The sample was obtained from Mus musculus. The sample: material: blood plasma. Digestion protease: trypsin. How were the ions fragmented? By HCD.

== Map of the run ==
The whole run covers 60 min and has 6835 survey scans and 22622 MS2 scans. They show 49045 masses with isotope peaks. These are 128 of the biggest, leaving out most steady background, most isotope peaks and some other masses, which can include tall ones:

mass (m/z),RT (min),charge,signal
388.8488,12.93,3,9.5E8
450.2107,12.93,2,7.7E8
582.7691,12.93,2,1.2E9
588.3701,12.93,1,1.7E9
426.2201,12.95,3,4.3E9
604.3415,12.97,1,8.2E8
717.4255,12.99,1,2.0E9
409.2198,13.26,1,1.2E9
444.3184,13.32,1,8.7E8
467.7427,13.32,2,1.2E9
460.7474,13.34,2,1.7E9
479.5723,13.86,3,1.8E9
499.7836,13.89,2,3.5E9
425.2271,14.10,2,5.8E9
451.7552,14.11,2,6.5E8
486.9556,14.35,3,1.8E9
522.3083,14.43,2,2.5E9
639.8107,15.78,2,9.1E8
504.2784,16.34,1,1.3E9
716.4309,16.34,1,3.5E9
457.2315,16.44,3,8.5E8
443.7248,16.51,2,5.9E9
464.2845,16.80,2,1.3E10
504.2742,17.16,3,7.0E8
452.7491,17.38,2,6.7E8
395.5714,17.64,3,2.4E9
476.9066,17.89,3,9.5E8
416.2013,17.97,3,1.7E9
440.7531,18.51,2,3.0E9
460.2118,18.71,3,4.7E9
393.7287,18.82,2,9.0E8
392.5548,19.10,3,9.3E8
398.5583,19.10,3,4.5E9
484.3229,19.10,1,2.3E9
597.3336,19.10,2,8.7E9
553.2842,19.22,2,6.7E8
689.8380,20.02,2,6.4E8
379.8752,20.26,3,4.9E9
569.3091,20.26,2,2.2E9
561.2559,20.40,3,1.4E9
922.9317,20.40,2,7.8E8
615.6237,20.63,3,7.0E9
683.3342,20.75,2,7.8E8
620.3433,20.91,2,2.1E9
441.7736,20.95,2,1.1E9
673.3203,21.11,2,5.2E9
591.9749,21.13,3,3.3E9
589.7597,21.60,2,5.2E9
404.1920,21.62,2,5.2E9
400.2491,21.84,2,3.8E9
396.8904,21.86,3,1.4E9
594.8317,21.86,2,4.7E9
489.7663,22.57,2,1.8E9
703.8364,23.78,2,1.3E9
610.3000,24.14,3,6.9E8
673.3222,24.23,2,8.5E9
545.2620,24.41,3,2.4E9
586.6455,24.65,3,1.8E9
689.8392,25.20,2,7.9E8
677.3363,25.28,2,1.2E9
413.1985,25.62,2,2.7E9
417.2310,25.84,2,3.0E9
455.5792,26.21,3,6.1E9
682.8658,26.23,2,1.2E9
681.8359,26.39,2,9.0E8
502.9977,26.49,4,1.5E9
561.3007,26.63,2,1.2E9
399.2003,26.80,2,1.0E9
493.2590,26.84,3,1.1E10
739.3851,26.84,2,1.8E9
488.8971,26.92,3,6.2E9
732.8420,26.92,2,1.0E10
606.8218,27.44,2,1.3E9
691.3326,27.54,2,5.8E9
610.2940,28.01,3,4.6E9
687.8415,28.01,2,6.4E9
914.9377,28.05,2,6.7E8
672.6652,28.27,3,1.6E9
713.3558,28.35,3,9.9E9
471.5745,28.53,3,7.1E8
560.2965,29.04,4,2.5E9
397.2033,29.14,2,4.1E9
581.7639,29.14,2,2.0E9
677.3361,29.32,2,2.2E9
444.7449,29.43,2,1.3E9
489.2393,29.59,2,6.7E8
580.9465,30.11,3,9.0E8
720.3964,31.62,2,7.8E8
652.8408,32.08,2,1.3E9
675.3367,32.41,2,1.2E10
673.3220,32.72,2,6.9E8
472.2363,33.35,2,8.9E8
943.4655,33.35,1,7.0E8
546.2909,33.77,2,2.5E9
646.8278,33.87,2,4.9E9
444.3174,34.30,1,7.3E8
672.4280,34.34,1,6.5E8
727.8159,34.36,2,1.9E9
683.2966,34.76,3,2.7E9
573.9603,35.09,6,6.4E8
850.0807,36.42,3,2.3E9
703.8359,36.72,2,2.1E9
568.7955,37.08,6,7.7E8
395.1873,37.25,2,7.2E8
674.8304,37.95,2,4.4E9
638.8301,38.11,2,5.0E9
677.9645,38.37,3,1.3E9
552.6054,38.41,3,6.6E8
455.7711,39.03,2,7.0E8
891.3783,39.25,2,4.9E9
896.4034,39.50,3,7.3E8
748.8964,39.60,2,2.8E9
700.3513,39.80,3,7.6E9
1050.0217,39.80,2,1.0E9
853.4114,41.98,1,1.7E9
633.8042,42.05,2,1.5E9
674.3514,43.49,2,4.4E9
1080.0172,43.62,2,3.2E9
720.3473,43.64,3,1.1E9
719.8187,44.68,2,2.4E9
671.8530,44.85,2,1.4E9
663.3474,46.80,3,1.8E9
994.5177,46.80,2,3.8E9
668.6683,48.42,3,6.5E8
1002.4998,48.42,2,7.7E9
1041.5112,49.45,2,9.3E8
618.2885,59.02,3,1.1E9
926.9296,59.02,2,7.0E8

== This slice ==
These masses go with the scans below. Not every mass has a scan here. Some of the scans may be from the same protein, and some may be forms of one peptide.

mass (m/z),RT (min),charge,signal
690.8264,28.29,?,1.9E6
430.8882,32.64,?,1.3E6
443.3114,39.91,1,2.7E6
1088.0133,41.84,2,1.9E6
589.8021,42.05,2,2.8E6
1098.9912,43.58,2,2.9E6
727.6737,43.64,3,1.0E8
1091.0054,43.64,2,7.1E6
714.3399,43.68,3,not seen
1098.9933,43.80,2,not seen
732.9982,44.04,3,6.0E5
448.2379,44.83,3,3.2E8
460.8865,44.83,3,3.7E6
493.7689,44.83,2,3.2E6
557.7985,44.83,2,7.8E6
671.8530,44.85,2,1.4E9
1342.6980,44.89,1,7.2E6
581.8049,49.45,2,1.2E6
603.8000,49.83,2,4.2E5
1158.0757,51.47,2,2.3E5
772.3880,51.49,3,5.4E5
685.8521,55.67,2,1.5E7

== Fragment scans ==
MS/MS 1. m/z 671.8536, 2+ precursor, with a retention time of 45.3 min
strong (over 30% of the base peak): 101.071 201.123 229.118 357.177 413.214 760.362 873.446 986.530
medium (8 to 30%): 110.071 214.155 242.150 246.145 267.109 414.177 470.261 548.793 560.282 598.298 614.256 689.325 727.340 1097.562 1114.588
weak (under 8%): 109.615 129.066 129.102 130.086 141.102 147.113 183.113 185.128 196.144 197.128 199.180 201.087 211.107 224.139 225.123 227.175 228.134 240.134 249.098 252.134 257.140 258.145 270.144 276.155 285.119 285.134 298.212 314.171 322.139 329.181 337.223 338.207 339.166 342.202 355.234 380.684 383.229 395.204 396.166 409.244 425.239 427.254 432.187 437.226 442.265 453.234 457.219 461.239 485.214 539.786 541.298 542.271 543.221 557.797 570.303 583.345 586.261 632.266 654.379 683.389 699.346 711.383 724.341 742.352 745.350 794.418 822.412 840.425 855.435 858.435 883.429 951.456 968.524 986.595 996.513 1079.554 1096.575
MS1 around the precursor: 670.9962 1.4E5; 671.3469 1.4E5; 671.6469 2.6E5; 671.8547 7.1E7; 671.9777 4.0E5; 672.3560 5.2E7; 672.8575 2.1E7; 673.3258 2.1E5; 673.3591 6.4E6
Marked peaks: 101.07 = immonium Q, 110.07 = immonium H, 129.10 = y1-18, 130.09 = y1-17, 147.11 = y1, 185.13 = internal LA, 199.18 = internal IL-28, 201.09 = internal AE, 201.12 = a2, 211.11 = b2-18, 214.16 = internal LQ-28, 227.18 = internal IL, 229.12 = b2, 242.15 = internal LQ, 249.10 = internal HE-18, 257.14 = internal FH-28, 258.15 = y2-18, 267.11 = internal HE, 276.16 = y2, 285.13 = internal FH, 298.21 = internal ILA, 314.17 = internal LAE, 329.18 = a3, 339.17 = b3-18, 355.23 = internal LQI, 357.18 = b3, 380.68 = y6(2+), 395.20 = y3-18, 396.17 = internal EFH-18, 413.21 = y3, 414.18 = internal EFH, 427.25 = internal ILAE, 437.23 = y7(2+), 442.27 = a4, 453.23 = b4-17, 461.24 = internal LAEF, 470.26 = b4, 485.21 = internal AEFH, 542.27 = y4-18, 543.22 = internal EFHE, 548.79 = y9-18(2+), 557.80 = y9(2+), 560.28 = y4, 583.35 = b5, 654.38 = b6, 689.33 = y5, 742.35 = y6-18, 760.36 = y6, 855.44 = y7-18, 873.45 = y7, 968.52 = y8-18, 986.53 = y8, 1096.58 = y9-18, 1097.56 = y9-17, 1114.59 = y9
Candidates, best first:
1. DLQILAEFHEK (prob. 99%)
Protein: Serine (or cysteine) peptidase inhibitor, clade A, member 3K (Serpina3k, A0A0R4J0I1) (or a close relative)

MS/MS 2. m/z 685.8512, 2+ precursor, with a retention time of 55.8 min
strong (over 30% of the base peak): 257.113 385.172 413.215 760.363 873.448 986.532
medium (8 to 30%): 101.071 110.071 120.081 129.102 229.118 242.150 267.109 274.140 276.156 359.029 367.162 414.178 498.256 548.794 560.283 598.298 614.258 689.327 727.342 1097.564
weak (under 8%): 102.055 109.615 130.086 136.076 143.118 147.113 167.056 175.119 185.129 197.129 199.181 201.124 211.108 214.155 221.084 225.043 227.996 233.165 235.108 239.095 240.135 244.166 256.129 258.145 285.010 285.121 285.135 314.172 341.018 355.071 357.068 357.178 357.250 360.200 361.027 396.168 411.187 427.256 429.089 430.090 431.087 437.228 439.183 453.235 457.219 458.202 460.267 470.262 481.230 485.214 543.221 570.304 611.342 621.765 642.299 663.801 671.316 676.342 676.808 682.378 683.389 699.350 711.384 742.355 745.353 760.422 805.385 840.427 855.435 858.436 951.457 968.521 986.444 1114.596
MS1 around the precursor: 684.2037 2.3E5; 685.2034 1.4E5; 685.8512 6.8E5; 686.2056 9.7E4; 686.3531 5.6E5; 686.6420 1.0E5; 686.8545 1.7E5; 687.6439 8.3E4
Compared with scan 1, this peptide measures about 28.00 Da heavier. Shared peaks include scan 1's y3, y4, y5, y6, y7, y7(2+), y8 and y9. Shifted by that mass: that scan's b2 to 257.11, b3 to 385.17, b4 to 498.26, b5 to 611.34, b6 to 682.38.
Marked peaks: 101.07 = immonium Q, 102.06 = immonium E, 110.07 = immonium H, 120.08 = immonium F, 129.10 = y1-18, 130.09 = y1-17, 147.11 = y1, 185.13 = internal LA, 214.16 = internal LQ-28, 229.12 = a2, 242.15 = internal LQ, 257.11 = b2, 258.15 = y2-18, 267.11 = internal HE, 276.16 = y2, 285.14 = internal FH, 314.17 = internal LAE, 357.18 = a3, 367.16 = b3-18, 385.17 = b3, 396.17 = internal EFH-18, 413.22 = y3, 414.18 = internal EFH, 427.26 = internal ILAE, 437.23 = y7(2+), 470.26 = a4, 481.23 = b4-17, 485.21 = internal AEFH, 498.26 = b4, 543.22 = internal EFHE, 548.79 = y9-18(2+), 560.28 = y4, 611.34 = b5, 671.32 = y5-18, 682.38 = b6, 689.33 = y5, 742.36 = y6-18, 760.36 = y6, 855.44 = y7-18, 873.45 = y7, 968.52 = y8-18, 986.53 = y8, 1097.56 = y9-17, 1114.60 = y9
Candidates, best first:
1. (+27.99)-DLQILAEFHEK (prob. 85%)
Protein: Serine (or cysteine) peptidase inhibitor, clade A, member 3K (Serpina3k, A0A0R4J0I1) (or a close relative)

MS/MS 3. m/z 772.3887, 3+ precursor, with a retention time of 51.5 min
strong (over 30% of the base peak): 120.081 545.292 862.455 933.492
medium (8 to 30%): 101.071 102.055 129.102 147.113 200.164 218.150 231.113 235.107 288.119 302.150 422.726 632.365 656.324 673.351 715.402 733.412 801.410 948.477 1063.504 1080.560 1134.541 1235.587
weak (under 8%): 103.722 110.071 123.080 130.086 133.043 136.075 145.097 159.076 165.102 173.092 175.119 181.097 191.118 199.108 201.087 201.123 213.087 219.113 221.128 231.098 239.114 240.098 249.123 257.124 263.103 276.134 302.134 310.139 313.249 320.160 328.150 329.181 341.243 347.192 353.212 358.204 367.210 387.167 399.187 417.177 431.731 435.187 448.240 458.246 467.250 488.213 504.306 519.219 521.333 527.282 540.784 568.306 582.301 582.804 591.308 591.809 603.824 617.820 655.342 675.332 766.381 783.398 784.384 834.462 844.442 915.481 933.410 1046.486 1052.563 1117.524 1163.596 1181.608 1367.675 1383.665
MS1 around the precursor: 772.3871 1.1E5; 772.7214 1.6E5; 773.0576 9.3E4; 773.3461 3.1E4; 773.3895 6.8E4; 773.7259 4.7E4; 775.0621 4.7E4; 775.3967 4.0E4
Marked peaks: 101.07 = immonium Q, 102.06 = immonium E, 120.08 = immonium F, 129.10 = y1-18, 130.09 = y1-17, 136.08 = immonium Y, 145.10 = internal TA-28, 147.11 = y1, 173.09 = internal TA, 181.10 = internal PT-18, 191.12 = internal AF-28, 199.11 = internal PT, 201.09 = internal EA, 201.12 = y2-17, 213.09 = internal TE-18, 218.15 = y2, 219.11 = internal AF, 221.13 = internal FT-28, 231.10 = internal TE, 231.11 = internal FT-18, 235.11 = internal DF-28, 249.12 = internal FT, 257.12 = internal QQ, 263.10 = internal DF, 276.13 = internal FQ, 288.12 = internal TAD, 302.13 = internal TEA, 302.15 = internal AFT-18, 310.14 = internal PTE-18, 320.16 = internal AFT, 328.15 = internal PTE, 329.18 = y3-18, 347.19 = y3, 358.20 = b6-18(2+), 367.21 = b6(2+), 399.19 = internal PTEA, 422.73 = b7-18(2+), 431.73 = b7(2+), 435.19 = internal FTAD, 448.24 = y4, 458.25 = b8-18(2+), 467.25 = b8(2+), 519.22 = internal DFQQ, 527.28 = y5-18, 540.78 = b9(2+), 545.29 = y5, 582.30 = b10-18(2+), 582.80 = b10-18(2+) isotope, 591.31 = b10(2+), 591.81 = b10(2+) isotope, 617.82 = b11-18(2+), 632.37 = b5, 655.34 = y6-18, 656.32 = y6-17, 673.35 = y6, 675.33 = b12-18(2+), 715.40 = b6-18, 733.41 = b6, 766.38 = precursor-18(3+), 783.40 = y7-18, 784.38 = y7-17, 801.41 = y7, 844.44 = b7-18, 862.46 = b7, 915.48 = b8-18, 933.49 = b8, 948.48 = y8, 1046.49 = y9-17, 1052.56 = a9, 1063.50 = y9, 1080.56 = b9, 1117.52 = y10-17, 1134.54 = y10, 1163.60 = b10-18, 1181.61 = b10, 1235.59 = y11, 1367.68 = b12
Candidates, best first:
1. RALYQTEAFTADFQQPTEAK (prob. 90%)
Protein: Serine (or cysteine) peptidase inhibitor, clade A, member 3K (Serpina3k, A0A0R4J0I1)

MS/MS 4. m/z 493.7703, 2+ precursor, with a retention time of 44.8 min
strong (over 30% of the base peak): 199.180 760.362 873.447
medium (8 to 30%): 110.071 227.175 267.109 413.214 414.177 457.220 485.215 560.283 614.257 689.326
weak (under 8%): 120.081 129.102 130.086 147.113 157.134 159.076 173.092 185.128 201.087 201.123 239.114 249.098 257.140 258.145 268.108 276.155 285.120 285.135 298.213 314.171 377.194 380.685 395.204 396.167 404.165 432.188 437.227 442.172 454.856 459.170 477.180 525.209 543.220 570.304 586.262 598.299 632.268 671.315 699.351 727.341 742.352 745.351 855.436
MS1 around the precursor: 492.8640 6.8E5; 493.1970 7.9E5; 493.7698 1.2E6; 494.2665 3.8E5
Against scan 1, this peptide measures about 356.17 Da lighter. The two peak together, so the shorter may have broken off the longer in the ion source. Recurring here: that scan's y2, y3, y4, y5, y6, y6(2+), y7 and y7(2+). Moved by the same mass: scan 1's b5 to 227.18 (b2 here), b6 to 298.21 (b3 here).
Marked peaks: 110.07 = immonium H, 120.08 = immonium F, 129.10 = y1-18, 130.09 = y1-17, 147.11 = y1, 157.13 = internal LA-28, 173.09 = internal AE-28, 185.13 = internal LA, 199.18 = a2, 201.09 = internal AE, 227.18 = b2, 239.11 = internal HE-28, 249.10 = internal HE-18, 257.14 = internal FH-28, 258.15 = y2-18, 267.11 = internal HE, 276.16 = y2, 285.14 = internal FH, 298.21 = b3, 314.17 = internal LAE, 380.69 = y6(2+), 395.20 = y3-18, 396.17 = internal EFH-18, 413.21 = y3, 414.18 = internal EFH, 437.23 = y7(2+), 485.22 = internal AEFH, 543.22 = internal EFHE, 560.28 = y4, 671.32 = y5-18, 689.33 = y5, 742.35 = y6-18, 760.36 = y6, 855.44 = y7-18, 873.45 = y7
Candidates, best first:
1. ILAEFHEK (prob. 99%)
Protein: Serine (or cysteine) peptidase inhibitor, clade A, member 3K (Serpina3k, A0A0R4J0I1) (or a close relative)

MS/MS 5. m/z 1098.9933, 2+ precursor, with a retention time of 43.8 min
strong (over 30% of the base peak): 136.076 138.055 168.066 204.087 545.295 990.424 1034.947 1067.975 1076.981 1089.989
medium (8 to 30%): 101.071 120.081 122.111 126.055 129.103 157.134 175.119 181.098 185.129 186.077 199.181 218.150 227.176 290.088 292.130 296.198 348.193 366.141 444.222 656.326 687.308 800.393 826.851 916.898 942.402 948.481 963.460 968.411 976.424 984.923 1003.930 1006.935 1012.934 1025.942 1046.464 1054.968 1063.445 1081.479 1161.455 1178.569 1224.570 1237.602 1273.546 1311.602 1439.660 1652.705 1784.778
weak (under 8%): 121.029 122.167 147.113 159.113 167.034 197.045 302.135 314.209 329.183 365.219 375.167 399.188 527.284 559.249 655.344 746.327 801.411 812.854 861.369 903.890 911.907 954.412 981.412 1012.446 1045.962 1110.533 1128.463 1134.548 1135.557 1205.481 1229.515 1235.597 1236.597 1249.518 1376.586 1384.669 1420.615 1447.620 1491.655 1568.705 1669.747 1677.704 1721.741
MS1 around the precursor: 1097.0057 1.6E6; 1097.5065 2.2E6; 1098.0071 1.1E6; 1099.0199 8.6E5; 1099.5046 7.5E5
Marked peaks: none
Candidates, best first: no reliable match

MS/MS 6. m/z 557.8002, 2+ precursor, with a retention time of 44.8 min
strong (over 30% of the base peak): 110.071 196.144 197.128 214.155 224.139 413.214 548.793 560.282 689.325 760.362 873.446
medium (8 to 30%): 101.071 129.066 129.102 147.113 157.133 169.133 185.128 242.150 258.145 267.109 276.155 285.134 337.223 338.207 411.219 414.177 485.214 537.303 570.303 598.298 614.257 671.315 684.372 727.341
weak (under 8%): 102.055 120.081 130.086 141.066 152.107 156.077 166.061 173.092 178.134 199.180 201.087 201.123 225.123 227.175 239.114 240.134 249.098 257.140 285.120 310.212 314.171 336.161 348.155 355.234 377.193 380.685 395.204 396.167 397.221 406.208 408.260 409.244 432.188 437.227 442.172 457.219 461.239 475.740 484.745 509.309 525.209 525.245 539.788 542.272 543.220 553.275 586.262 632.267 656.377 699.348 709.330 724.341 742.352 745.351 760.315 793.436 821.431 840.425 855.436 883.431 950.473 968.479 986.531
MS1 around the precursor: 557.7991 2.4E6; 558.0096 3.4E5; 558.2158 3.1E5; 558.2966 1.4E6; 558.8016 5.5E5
Against scan 4, this peptide measures about 128.06 Da heavier. The two peak together, so the shorter may have broken off the longer in the ion source. The peaks in common include scan 4's y2, y3, y4, y5, y6, y6(2+), y7 and y7(2+). Shifted by that mass: scan 4's b2 to 355.23 (b3 here).
Marked peaks: 101.07 = a1, 102.06 = immonium E, 110.07 = immonium H, 120.08 = immonium F, 129.10 = y1-18, 130.09 = y1-17, 147.11 = y1, 157.13 = internal LA-28, 173.09 = internal AE-28, 185.13 = internal LA, 199.18 = internal IL-28, 201.09 = internal AE, 214.16 = a2, 224.14 = b2-18, 225.12 = b2-17, 227.18 = internal IL, 239.11 = internal HE-28, 242.15 = b2, 249.10 = internal HE-18, 257.14 = internal FH-28, 258.15 = y2-18, 267.11 = internal HE, 276.16 = y2, 285.13 = internal FH, 314.17 = internal LAE, 336.16 = y5-18(2+), 337.22 = b3-18, 338.21 = b3-17, 348.16 = internal AEF, 355.23 = b3, 380.69 = y6(2+), 395.20 = y3-18, 396.17 = internal EFH-18, 408.26 = b4-18, 409.24 = b4-17, 411.22 = b7-18(2+), 413.21 = y3, 414.18 = internal EFH, 437.23 = y7(2+), 461.24 = internal LAEF, 475.74 = b8-18(2+), 484.75 = b8(2+), 485.21 = internal AEFH, 537.30 = b5-18, 542.27 = y4-18, 543.22 = internal EFHE, 548.79 = precursor-18(2+), 560.28 = y4, 671.32 = y5-18, 684.37 = b6-18, 689.33 = y5, 742.35 = y6-18, 760.36 = y6, 821.43 = b7-18, 855.44 = y7-18, 873.45 = y7, 950.47 = b8-18, 968.48 = b8, 986.53 = y8
Candidates, best first:
1. QILAEFHEK (prob. 99%)
Protein: Serine (or cysteine) peptidase inhibitor, clade A, member 3K (Serpina3k, A0A0R4J0I1) (or a close relative)

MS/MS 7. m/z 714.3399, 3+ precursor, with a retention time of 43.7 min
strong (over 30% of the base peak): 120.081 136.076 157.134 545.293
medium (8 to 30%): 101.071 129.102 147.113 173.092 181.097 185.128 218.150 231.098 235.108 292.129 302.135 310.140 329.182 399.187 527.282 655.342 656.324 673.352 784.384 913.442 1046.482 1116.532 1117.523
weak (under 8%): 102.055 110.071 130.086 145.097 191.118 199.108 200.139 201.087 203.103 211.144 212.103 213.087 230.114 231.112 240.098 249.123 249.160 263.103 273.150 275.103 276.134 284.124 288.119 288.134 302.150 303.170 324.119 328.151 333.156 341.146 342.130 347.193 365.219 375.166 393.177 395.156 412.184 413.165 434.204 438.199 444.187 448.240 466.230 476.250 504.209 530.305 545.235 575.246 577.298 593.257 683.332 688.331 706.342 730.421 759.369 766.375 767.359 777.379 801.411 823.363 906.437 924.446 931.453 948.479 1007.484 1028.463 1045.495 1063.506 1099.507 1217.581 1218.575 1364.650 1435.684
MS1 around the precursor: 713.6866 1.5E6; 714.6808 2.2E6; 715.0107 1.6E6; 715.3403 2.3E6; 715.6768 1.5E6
Compared with scan 3, the neutral mass is about 174.15 Da lighter. The peaks in common include that scan's y1, y2, y3, y4, y5, y6, y7 and y8.
Marked peaks: 101.07 = immonium Q, 102.06 = immonium E, 120.08 = immonium F, 129.10 = y1-18, 130.09 = y1-17, 136.08 = immonium Y, 145.10 = internal TA-28, 147.11 = y1, 157.13 = a2, 173.09 = internal TA, 181.10 = internal PT-18, 185.13 = b2, 199.11 = internal PT, 200.14 = y2-18, 201.09 = internal EA, 203.10 = internal TE-28, 212.10 = internal QT-18, 213.09 = internal TE-18, 218.15 = y2, 230.11 = internal QT, 231.10 = internal TE, 231.11 = internal FT-18, 249.12 = internal FT, 273.15 = y5(2+), 276.13 = internal FQ, 284.12 = internal TEA-18, 292.13 = internal YQ, 302.14 = internal TEA, 310.14 = internal PTE-18, 328.15 = internal PTE, 329.18 = y3-18, 347.19 = y3, 375.17 = internal YQT-18, 393.18 = internal YQT, 399.19 = internal PTEA, 444.19 = internal AD(-18.01)FQ, 448.24 = y4, 466.23 = y8-17(2+), 476.25 = b4, 527.28 = y5-18, 545.29 = y5, 577.30 = b5, 655.34 = y6-18, 656.32 = y6-17, 673.35 = y6, 688.33 = b6-18, 706.34 = b6, 759.37 = b7-18, 777.38 = b7, 784.38 = y7-17, 801.41 = y7, 906.44 = b8-18, 924.45 = b8, 931.45 = y8-17, 948.48 = y8, 1007.48 = b9-18, 1028.46 = y9-17, 1045.50 = y9, 1099.51 = y10-17, 1116.53 = y10, 1217.58 = y11, 1218.58 = y11 isotope, 1364.65 = y12, 1435.68 = y13
Candidates, best first:
1. ALYQTEAFTAD(-18.01)FQQPTEAK (prob. 75%)
2. ALYQTEAFT(-18.01)ADFQQPTEAK (prob. 10%)
The site of the modification is ambiguous.
Protein: Serine (or cysteine) peptidase inhibitor, clade A, member 3K (Serpina3k, A0A0R4J0I1)

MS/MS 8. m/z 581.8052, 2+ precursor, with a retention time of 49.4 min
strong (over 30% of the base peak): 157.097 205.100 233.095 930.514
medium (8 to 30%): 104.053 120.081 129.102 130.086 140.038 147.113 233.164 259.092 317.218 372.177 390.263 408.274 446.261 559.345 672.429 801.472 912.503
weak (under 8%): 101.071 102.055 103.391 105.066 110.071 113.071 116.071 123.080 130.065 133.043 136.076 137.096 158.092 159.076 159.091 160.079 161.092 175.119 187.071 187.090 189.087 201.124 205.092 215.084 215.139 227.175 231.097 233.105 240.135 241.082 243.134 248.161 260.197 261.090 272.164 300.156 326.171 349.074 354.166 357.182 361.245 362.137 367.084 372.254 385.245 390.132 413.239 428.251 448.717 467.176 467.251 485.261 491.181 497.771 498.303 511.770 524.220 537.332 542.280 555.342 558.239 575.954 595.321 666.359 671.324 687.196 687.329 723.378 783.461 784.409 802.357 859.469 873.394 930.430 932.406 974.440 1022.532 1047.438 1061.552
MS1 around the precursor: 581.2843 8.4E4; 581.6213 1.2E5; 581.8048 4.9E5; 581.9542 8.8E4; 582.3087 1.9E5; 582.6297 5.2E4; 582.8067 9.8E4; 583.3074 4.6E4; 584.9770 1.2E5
Marked peaks: 102.06 = immonium E, 104.05 = immonium M, 129.10 = y1-18, 130.09 = y1-17, 147.11 = y1, 159.08 = internal EG-28, 187.07 = internal EG, 205.10 = a2, 215.08 = b2-18, 215.14 = internal EI-28, 227.18 = internal IL, 231.10 = internal EE-28, 233.10 = b2, 241.08 = internal EE-18, 243.13 = internal EI, 259.09 = internal EE, 260.20 = y2, 261.09 = internal ME, 300.16 = internal LEG, 317.22 = y3, 354.17 = internal EEI-18, 362.14 = b3, 372.18 = internal EEI, 390.13 = internal MEE, 413.24 = internal ILEG, 428.25 = y4-18, 446.26 = y4, 485.26 = internal EEIL, 491.18 = b4, 559.35 = y5, 672.43 = y6, 783.46 = y7-18, 801.47 = y7, 912.50 = y8-18, 930.51 = y8, 1061.55 = y9
Candidates, best first:
1. TMEEILEGLK (prob. 99%)
Protein: Serine (or cysteine) peptidase inhibitor, clade A, member 3K (Serpina3k, A0A0R4J0I1)

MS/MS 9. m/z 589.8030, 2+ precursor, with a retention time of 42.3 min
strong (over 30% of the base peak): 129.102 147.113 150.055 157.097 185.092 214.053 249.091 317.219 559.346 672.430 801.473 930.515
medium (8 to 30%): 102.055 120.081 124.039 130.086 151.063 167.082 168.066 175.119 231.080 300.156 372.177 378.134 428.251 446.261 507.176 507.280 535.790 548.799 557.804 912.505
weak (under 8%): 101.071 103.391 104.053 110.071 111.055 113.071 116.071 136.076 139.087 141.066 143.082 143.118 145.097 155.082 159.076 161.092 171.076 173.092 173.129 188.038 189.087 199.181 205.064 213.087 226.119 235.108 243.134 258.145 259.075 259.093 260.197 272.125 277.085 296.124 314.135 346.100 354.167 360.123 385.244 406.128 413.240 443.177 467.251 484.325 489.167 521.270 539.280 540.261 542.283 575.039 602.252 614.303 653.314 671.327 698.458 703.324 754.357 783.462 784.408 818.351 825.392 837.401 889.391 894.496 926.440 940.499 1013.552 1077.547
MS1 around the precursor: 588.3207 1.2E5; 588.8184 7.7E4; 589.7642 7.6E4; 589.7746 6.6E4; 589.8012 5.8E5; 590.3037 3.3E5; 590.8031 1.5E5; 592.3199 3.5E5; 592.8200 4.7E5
Relative to scan 8, this peptide measures about 16.00 Da heavier. Recurring here: that scan's y1, y2, y3, y4, y5, y6, y7 and y8. Shifted by that mass: that scan's b2 to 249.09, b3 to 378.13, b4 to 507.18, y9 to 1077.55.
Marked peaks: 102.06 = immonium E, 104.05 = immonium M, 129.10 = y1-18, 130.09 = y1-17, 147.11 = y1, 185.09 = b2-64, 231.08 = b2-18, 243.13 = internal EI, 249.09 = b2, 259.08 = internal M(+15.99)E-18, 259.09 = internal EE, 260.20 = y2, 277.09 = internal M(+15.99)E, 300.16 = internal LEG, 314.14 = b3-64, 317.22 = y3, 354.17 = internal EEI-18, 360.12 = b3-18, 372.18 = internal EEI, 378.13 = b3, 406.13 = internal M(+15.99)EE, 413.24 = internal ILEG, 428.25 = y4-18, 443.18 = b4-64, 446.26 = y4, 489.17 = b4-18, 507.18 = b4, 507.28 = y9-64(2+), 539.28 = y9(2+), 557.80 = precursor-64(2+), 559.35 = y5, 602.25 = b5-18, 672.43 = y6, 783.46 = y7-18, 801.47 = y7, 912.51 = y8-18, 930.52 = y8, 1013.55 = y9-64, 1077.55 = y9
Candidates, best first:
1. TM(+15.99)EEILEGLK (prob. 99%)
Protein: Serine (or cysteine) peptidase inhibitor, clade A, member 3K (Serpina3k, A0A0R4J0I1)

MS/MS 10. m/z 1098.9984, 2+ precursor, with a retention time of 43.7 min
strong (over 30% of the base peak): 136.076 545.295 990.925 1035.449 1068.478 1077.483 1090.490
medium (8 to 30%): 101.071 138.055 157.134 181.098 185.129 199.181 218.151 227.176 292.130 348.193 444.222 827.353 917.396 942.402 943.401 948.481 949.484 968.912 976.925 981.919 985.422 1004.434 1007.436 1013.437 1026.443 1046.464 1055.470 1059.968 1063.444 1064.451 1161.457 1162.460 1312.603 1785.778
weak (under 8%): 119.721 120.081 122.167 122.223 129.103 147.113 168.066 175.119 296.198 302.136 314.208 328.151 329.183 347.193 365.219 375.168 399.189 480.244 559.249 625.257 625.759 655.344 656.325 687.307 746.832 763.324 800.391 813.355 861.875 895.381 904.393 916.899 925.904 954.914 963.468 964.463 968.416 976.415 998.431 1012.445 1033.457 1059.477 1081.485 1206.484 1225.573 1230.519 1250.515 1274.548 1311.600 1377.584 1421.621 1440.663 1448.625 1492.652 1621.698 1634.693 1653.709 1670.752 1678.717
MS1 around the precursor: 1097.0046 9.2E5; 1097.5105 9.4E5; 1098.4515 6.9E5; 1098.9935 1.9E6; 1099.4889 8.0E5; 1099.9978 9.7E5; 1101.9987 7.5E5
Marked peaks: 101.07 = immonium Q, 120.08 = immonium F, 129.10 = y1-18, 136.08 = immonium Y, 147.11 = y1, 157.13 = a2, 185.13 = b2, 218.15 = y2, 302.14 = internal TEA, 328.15 = internal PTE, 329.18 = y3-18, 347.19 = y3, 348.19 = b3, 399.19 = internal PTEA, 545.30 = y5, 655.34 = y6-18, 656.33 = y6-17, 916.90 = y16-17(2+), 917.40 = y16-17(2+) isotope, 948.48 = y8, 949.48 = y8 isotope, 998.43 = y17-17(2+), 1063.44 = b9, 1064.45 = b9 isotope, 1090.49 = precursor-17(2+), 1634.69 = b14-18
Candidates, best first:
1. ALYQTEAFTADFQQPTEAK and a potassium ion in place of a proton (+37.956 Da), position not fixed by the fragments (prob. 40%)
Protein: Serine (or cysteine) peptidase inhibitor, clade A, member 3K (Serpina3k, A0A0R4J0I1), if the peptide is right

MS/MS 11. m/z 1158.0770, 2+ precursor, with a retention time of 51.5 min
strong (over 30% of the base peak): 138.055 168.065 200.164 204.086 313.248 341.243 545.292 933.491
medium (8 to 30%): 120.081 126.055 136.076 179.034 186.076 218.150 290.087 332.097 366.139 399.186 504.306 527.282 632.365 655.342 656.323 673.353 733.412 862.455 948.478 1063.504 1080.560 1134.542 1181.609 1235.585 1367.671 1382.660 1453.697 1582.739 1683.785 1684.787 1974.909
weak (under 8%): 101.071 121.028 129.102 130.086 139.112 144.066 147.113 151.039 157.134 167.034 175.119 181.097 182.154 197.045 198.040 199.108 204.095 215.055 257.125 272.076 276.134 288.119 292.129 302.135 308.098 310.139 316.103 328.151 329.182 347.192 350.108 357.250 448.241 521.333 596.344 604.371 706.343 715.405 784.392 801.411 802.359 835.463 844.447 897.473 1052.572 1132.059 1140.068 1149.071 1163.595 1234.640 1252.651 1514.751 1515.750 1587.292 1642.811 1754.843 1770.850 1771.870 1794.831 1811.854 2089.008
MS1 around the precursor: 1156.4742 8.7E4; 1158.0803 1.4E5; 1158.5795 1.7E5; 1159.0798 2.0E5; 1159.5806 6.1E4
Same neutral mass as scan 3, in a different charge state and at about the same time. Recurring here: scan 3's y4, y5, y6, y7, y8, y9, y10 and y11.
Marked peaks: 101.07 = immonium Q, 120.08 = immonium F, 129.10 = y1-18, 130.09 = y1-17, 136.08 = immonium Y, 147.11 = y1, 218.15 = y2, 288.12 = internal TAD, 302.14 = internal TEA, 310.14 = internal PTE-18, 328.15 = internal PTE, 329.18 = y3-18, 347.19 = y3, 399.19 = internal PTEA, 448.24 = y4, 527.28 = y5-18, 545.29 = y5, 655.34 = y6-18, 656.32 = y6-17, 673.35 = y6, 784.39 = y7-17, 801.41 = y7, 862.46 = b7, 933.49 = b8, 948.48 = y8, 1063.50 = y9, 1080.56 = b9, 1134.54 = y10, 1149.07 = precursor-18(2+), 1163.60 = b10-18, 1181.61 = b10, 1235.59 = y11, 1367.67 = b12, 1382.66 = y12, 1453.70 = y13, 1582.74 = y14, 1683.79 = y15, 1684.79 = y15 isotope, 1770.85 = b15, 1794.83 = y16-17, 1811.85 = y16, 1974.91 = y17
Candidates, best first:
1. RALYQTEAFTADFQQPTEAK (prob. 90%)
Protein: Serine (or cysteine) peptidase inhibitor, clade A, member 3K (Serpina3k, A0A0R4J0I1)

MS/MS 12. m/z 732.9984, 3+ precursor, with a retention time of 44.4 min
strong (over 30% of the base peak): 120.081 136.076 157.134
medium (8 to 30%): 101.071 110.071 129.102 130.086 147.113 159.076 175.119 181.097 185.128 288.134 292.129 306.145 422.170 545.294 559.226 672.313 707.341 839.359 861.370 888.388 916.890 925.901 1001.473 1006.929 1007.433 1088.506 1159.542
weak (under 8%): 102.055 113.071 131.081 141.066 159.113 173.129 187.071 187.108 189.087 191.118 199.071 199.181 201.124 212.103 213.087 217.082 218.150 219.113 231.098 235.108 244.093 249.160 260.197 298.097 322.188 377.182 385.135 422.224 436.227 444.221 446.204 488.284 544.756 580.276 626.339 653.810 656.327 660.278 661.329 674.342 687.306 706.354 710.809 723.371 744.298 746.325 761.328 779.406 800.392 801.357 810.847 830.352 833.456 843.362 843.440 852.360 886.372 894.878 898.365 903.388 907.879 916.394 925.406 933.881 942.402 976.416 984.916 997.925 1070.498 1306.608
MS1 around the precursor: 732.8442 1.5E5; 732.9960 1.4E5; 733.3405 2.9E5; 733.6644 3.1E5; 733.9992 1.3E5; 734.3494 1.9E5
Marked peaks: 101.07 = immonium Q, 102.06 = immonium E, 120.08 = immonium F, 129.10 = y1-18, 130.09 = y1-17, 136.08 = immonium Y, 147.11 = y1, 157.13 = a2, 159.08 = internal AD-28, 185.13 = b2, 187.07 = internal AD, 191.12 = internal AF-28, 201.12 = y2-17, 213.09 = internal TE-18, 218.15 = y2, 219.11 = internal AF, 231.10 = internal TE, 292.13 = internal YQ, 385.14 = y3, 710.81 = y12(2+), 746.33 = y13(2+), 810.85 = y14(2+), 839.36 = y7, 852.36 = y15-18(2+), 861.37 = y15(2+), 916.39 = y16-18(2+), 916.89 = y16-17(2+), 925.41 = y16(2+), 925.90 = y16(2+) isotope, 997.93 = y17-18(2+), 1006.93 = y17(2+), 1007.43 = y17(2+) isotope
Candidates, best first:
1. ALYQTEAFTADFQQPTEAK with a calcium ion in place of two protons (+37.947 Da); the site is not settled (prob. 90%)
Protein: Serine (or cysteine) peptidase inhibitor, clade A, member 3K (Serpina3k, A0A0R4J0I1)

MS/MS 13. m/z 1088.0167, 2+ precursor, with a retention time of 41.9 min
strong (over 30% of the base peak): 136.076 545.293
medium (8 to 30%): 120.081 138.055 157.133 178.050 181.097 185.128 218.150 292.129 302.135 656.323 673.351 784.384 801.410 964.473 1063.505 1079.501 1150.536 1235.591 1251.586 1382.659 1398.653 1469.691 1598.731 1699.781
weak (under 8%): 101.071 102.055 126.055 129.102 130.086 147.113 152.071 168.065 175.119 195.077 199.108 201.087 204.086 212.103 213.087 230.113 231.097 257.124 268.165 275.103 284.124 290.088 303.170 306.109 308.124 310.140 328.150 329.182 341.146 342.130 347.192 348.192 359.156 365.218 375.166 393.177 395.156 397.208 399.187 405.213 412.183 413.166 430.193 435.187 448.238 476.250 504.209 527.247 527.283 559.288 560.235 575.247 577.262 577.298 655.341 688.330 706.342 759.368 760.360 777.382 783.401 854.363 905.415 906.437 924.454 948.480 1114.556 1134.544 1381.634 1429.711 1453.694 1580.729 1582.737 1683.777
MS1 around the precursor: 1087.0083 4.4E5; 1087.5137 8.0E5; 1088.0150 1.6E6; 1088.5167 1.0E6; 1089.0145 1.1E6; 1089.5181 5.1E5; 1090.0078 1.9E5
Marked peaks: none
Candidates, best first: no reliable match

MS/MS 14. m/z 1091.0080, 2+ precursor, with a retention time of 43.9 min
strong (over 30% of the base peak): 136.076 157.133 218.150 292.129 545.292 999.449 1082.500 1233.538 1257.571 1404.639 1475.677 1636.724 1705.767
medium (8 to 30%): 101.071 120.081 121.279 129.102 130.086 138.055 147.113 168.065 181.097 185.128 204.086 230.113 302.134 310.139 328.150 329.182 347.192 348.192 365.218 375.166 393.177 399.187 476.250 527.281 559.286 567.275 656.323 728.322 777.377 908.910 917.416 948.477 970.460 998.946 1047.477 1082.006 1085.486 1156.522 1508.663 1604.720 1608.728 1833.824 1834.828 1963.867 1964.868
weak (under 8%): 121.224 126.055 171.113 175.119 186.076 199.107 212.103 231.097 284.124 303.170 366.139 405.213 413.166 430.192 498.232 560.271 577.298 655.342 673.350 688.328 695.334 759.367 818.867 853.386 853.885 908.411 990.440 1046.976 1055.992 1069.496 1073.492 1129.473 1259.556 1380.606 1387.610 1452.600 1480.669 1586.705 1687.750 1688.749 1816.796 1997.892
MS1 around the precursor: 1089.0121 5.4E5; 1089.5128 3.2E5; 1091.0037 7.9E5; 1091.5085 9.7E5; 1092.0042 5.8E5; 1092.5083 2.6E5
Relative to scan 12, the neutral mass is about 15.97 Da lighter. Shared peaks include that scan's b2, y1 and y2. Shifted by that mass, divided by the ion's charge: scan 12's y15(2+) to 853.39, y16(2+) to 917.42, y17(2+) to 998.95.
Marked peaks: 101.07 = immonium Q, 120.08 = immonium F, 129.10 = y1-18, 130.09 = y1-17, 136.08 = immonium Y, 147.11 = y1, 157.13 = a2, 171.11 = internal PT-28, 181.10 = internal PT-18, 185.13 = b2, 199.11 = internal PT, 212.10 = internal QT-18, 218.15 = y2, 230.11 = internal QT, 231.10 = internal TE, 284.12 = internal TEA-18, 292.13 = internal YQ, 302.13 = internal TEA, 310.14 = internal PTE-18, 328.15 = internal PTE, 329.18 = y3-18, 347.19 = y3, 348.19 = b3, 375.17 = internal YQT-18, 393.18 = internal YQT, 399.19 = internal PTEA, 405.21 = internal LYQ, 430.19 = internal QTEA, 476.25 = b4, 527.28 = y5-18, 545.29 = y5, 559.29 = b5-18, 560.27 = b5-17, 577.30 = b5, 655.34 = y6-18, 656.32 = y6-17, 673.35 = y6, 688.33 = b6-18, 759.37 = b7-18, 777.38 = b7, 853.39 = y15(2+), 853.89 = y15(2+) isotope, 908.41 = y16-18(2+), 908.91 = y16-17(2+), 917.42 = y16(2+), 948.48 = y8, 990.44 = y17-17(2+), 998.95 = y17(2+), 999.45 = y17(2+) isotope, 1046.98 = y18-17(2+), 1047.48 = y18-17(2+) isotope, 1082.01 = precursor-18(2+), 1082.50 = precursor-17(2+), 1085.49 = y9, 1156.52 = y10, 1233.54 = b11, 1257.57 = y11, 1380.61 = b12, 1387.61 = y12-17, 1404.64 = y12, 1475.68 = y13, 1480.67 = a13, 1508.66 = b13, 1586.71 = y14-18, 1604.72 = y14, 1608.73 = a14, 1636.72 = b14, 1687.75 = y15-18, 1688.75 = y15-17, 1705.77 = y15, 1833.82 = y16, 1834.83 = b16, 1963.87 = b17, 1964.87 = b17 isotope
Candidates, best first:
1. ALYQTEAFTADFQQPTEAK, carrying a sodium ion in place of a proton (+21.982 Da) at an undetermined site (prob. 90%)
Protein: Serine (or cysteine) peptidase inhibitor, clade A, member 3K (Serpina3k, A0A0R4J0I1)

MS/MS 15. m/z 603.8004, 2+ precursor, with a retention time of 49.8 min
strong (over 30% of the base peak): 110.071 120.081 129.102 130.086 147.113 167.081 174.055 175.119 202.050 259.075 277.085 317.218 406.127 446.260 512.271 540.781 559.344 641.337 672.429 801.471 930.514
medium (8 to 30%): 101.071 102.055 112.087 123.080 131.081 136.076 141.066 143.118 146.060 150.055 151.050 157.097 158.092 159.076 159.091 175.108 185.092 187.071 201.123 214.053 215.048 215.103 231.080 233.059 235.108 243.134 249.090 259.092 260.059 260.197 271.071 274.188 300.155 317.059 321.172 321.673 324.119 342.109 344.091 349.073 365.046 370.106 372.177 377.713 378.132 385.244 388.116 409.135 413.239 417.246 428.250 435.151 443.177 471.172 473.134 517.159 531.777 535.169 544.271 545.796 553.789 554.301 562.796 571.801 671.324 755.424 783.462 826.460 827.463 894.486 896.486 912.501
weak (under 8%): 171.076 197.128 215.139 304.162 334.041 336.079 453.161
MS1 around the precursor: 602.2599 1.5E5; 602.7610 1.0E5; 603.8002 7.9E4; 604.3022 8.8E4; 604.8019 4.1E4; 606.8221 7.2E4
Against scan 9, this peptide measures about 27.99 Da heavier. Recurring here: scan 9's y1, y2, y3, y4, y5, y6, y7 and y8. Shifted by that mass: scan 9's b2 to 277.09, b3 to 406.13, b4 to 535.17.
Marked peaks: 102.06 = a1, 129.10 = y1-18, 130.09 = y1-17, 147.11 = y1, 159.08 = internal EG-28, 187.07 = internal EG, 215.14 = internal EI-28, 243.13 = internal EI, 249.09 = a2, 259.08 = b2-18, 259.09 = internal EE, 260.20 = y2, 277.09 = b2, 300.16 = internal LEG, 317.22 = y3, 372.18 = internal EEI, 378.13 = a3, 388.12 = b3-18, 406.13 = b3, 413.24 = internal ILEG, 428.25 = y4-18, 446.26 = y4, 471.17 = b4-64, 517.16 = b4-18, 535.17 = b4, 559.34 = y5, 571.80 = precursor-64(2+), 672.43 = y6, 783.46 = y7-18, 801.47 = y7, 912.50 = y8-18, 930.51 = y8
Candidates, best first:
1. (+27.99)-TM(+15.99)EEILEGLK (prob. 60%)
2. T(+27.99)M(+15.99)EEILEGLK (prob. 30%)
The site of the modification is ambiguous.
Protein: Serine (or cysteine) peptidase inhibitor, clade A, member 3K (Serpina3k, A0A0R4J0I1)

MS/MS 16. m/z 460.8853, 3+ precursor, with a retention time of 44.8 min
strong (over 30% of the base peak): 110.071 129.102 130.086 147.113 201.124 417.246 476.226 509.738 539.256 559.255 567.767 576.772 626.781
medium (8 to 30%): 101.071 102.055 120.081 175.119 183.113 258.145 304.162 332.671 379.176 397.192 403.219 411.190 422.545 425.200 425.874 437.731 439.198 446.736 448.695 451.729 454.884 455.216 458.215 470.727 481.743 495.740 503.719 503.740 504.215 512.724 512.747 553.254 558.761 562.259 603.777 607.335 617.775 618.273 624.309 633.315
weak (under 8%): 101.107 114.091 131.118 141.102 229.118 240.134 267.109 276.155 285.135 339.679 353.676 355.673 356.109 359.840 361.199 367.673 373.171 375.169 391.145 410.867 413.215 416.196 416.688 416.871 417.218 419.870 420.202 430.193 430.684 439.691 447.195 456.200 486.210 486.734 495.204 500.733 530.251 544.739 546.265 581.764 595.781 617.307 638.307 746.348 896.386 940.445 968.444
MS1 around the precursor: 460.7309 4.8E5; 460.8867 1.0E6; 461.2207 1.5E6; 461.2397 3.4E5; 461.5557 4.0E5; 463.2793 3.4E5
Against scan 1, the neutral mass is about 37.94 Da heavier. Recurring here: scan 1's b2, y1, y2 and y3. Shifted by that mass, divided by the ion's charge: scan 1's y7(2+) to 456.20, y9(2+) to 576.77.
Marked peaks: 101.07 = immonium Q, 101.11 = immonium K, 102.06 = immonium E, 110.07 = immonium H, 120.08 = immonium F, 129.10 = y1-18, 130.09 = y1-17, 147.11 = y1, 201.12 = a2, 229.12 = b2, 258.15 = y2-18, 276.16 = y2, 391.15 = y6-17(2+), 413.22 = y3, 422.55 = y10(3+), 447.20 = y7-18(2+), 454.88 = precursor-18(3+), 455.22 = precursor-17(3+), 456.20 = y7(2+), 503.74 = y8-18(2+), 512.75 = y8(2+), 544.74 = b9-17(2+), 553.25 = b9(2+), 567.77 = y9-18(2+), 576.77 = y9(2+), 617.78 = b10(2+), 618.27 = b10(2+) isotope, 624.31 = y10-18(2+), 633.32 = y10(2+), 940.45 = a8, 968.44 = b8
Candidates, best first:
1. DLQILAEFHEK with a calcium ion in place of two protons (+37.947 Da); the site is not settled (prob. 90%)
Protein: Serine (or cysteine) peptidase inhibitor, clade A, member 3K (Serpina3k, A0A0R4J0I1) (or a close relative)

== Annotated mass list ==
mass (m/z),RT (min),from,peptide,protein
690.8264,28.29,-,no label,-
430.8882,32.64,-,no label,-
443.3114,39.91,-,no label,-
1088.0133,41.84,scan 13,no label,-
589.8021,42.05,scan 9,TM(+15.99)EEILEGLK,Serpina3k
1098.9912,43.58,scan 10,"ALYQTEAFTADFQQPTEAK, carrying a potassium ion in place of a proton (+37.956 Da) at an undetermined site (only a guess)","Serpina3k, if the peptide is right"
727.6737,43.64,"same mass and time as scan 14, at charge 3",ALYQTEAFTADFQQPTEAK with a sodium ion in place of a proton (+21.982 Da) (unlocalised),Serpina3k
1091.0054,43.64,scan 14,ALYQTEAFTADFQQPTEAK with a sodium ion in place of a proton (+21.982 Da) (unlocalised),Serpina3k
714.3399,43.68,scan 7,ALYQTEAFTAD(-18.01)FQQPTEAK (site uncertain),Serpina3k
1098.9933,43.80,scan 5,no label,-
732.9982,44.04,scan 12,ALYQTEAFTADFQQPTEAK with a calcium ion in place of two protons (+37.947 Da) (unlocalised),Serpina3k
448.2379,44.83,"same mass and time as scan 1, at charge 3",DLQILAEFHEK,Serpina3k (or a close relative)
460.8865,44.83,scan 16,DLQILAEFHEK with a calcium ion in place of two protons (+37.947 Da) (unlocalised),Serpina3k (or a close relative)
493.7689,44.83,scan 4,ILAEFHEK,Serpina3k (or a close relative)
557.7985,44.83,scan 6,QILAEFHEK,Serpina3k (or a close relative)
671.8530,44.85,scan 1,DLQILAEFHEK,Serpina3k (or a close relative)
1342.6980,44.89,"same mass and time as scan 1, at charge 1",DLQILAEFHEK,Serpina3k (or a close relative)
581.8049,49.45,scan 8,TMEEILEGLK,Serpina3k
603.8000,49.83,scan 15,(+27.99)-TM(+15.99)EEILEGLK (site uncertain),Serpina3k
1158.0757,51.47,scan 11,RALYQTEAFTADFQQPTEAK,Serpina3k
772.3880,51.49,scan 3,RALYQTEAFTADFQQPTEAK,Serpina3k
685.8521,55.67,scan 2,(+27.99)-DLQILAEFHEK,Serpina3k (or a close relative)

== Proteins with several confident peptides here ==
- Scans 1, 2, 3, 4, 6, 7, 8, 9, 11, 12, 14, 15 and 16: 6 peptides of Serine (or cysteine) peptidase inhibitor, clade A, member 3K (Serpina3k, A0A0R4J0I1). These scans cover residues 94-103, 145-155 and 157-176 of its 418 residues. 3 of the peptides could also come from a close relative. Scan 10 may belong here too.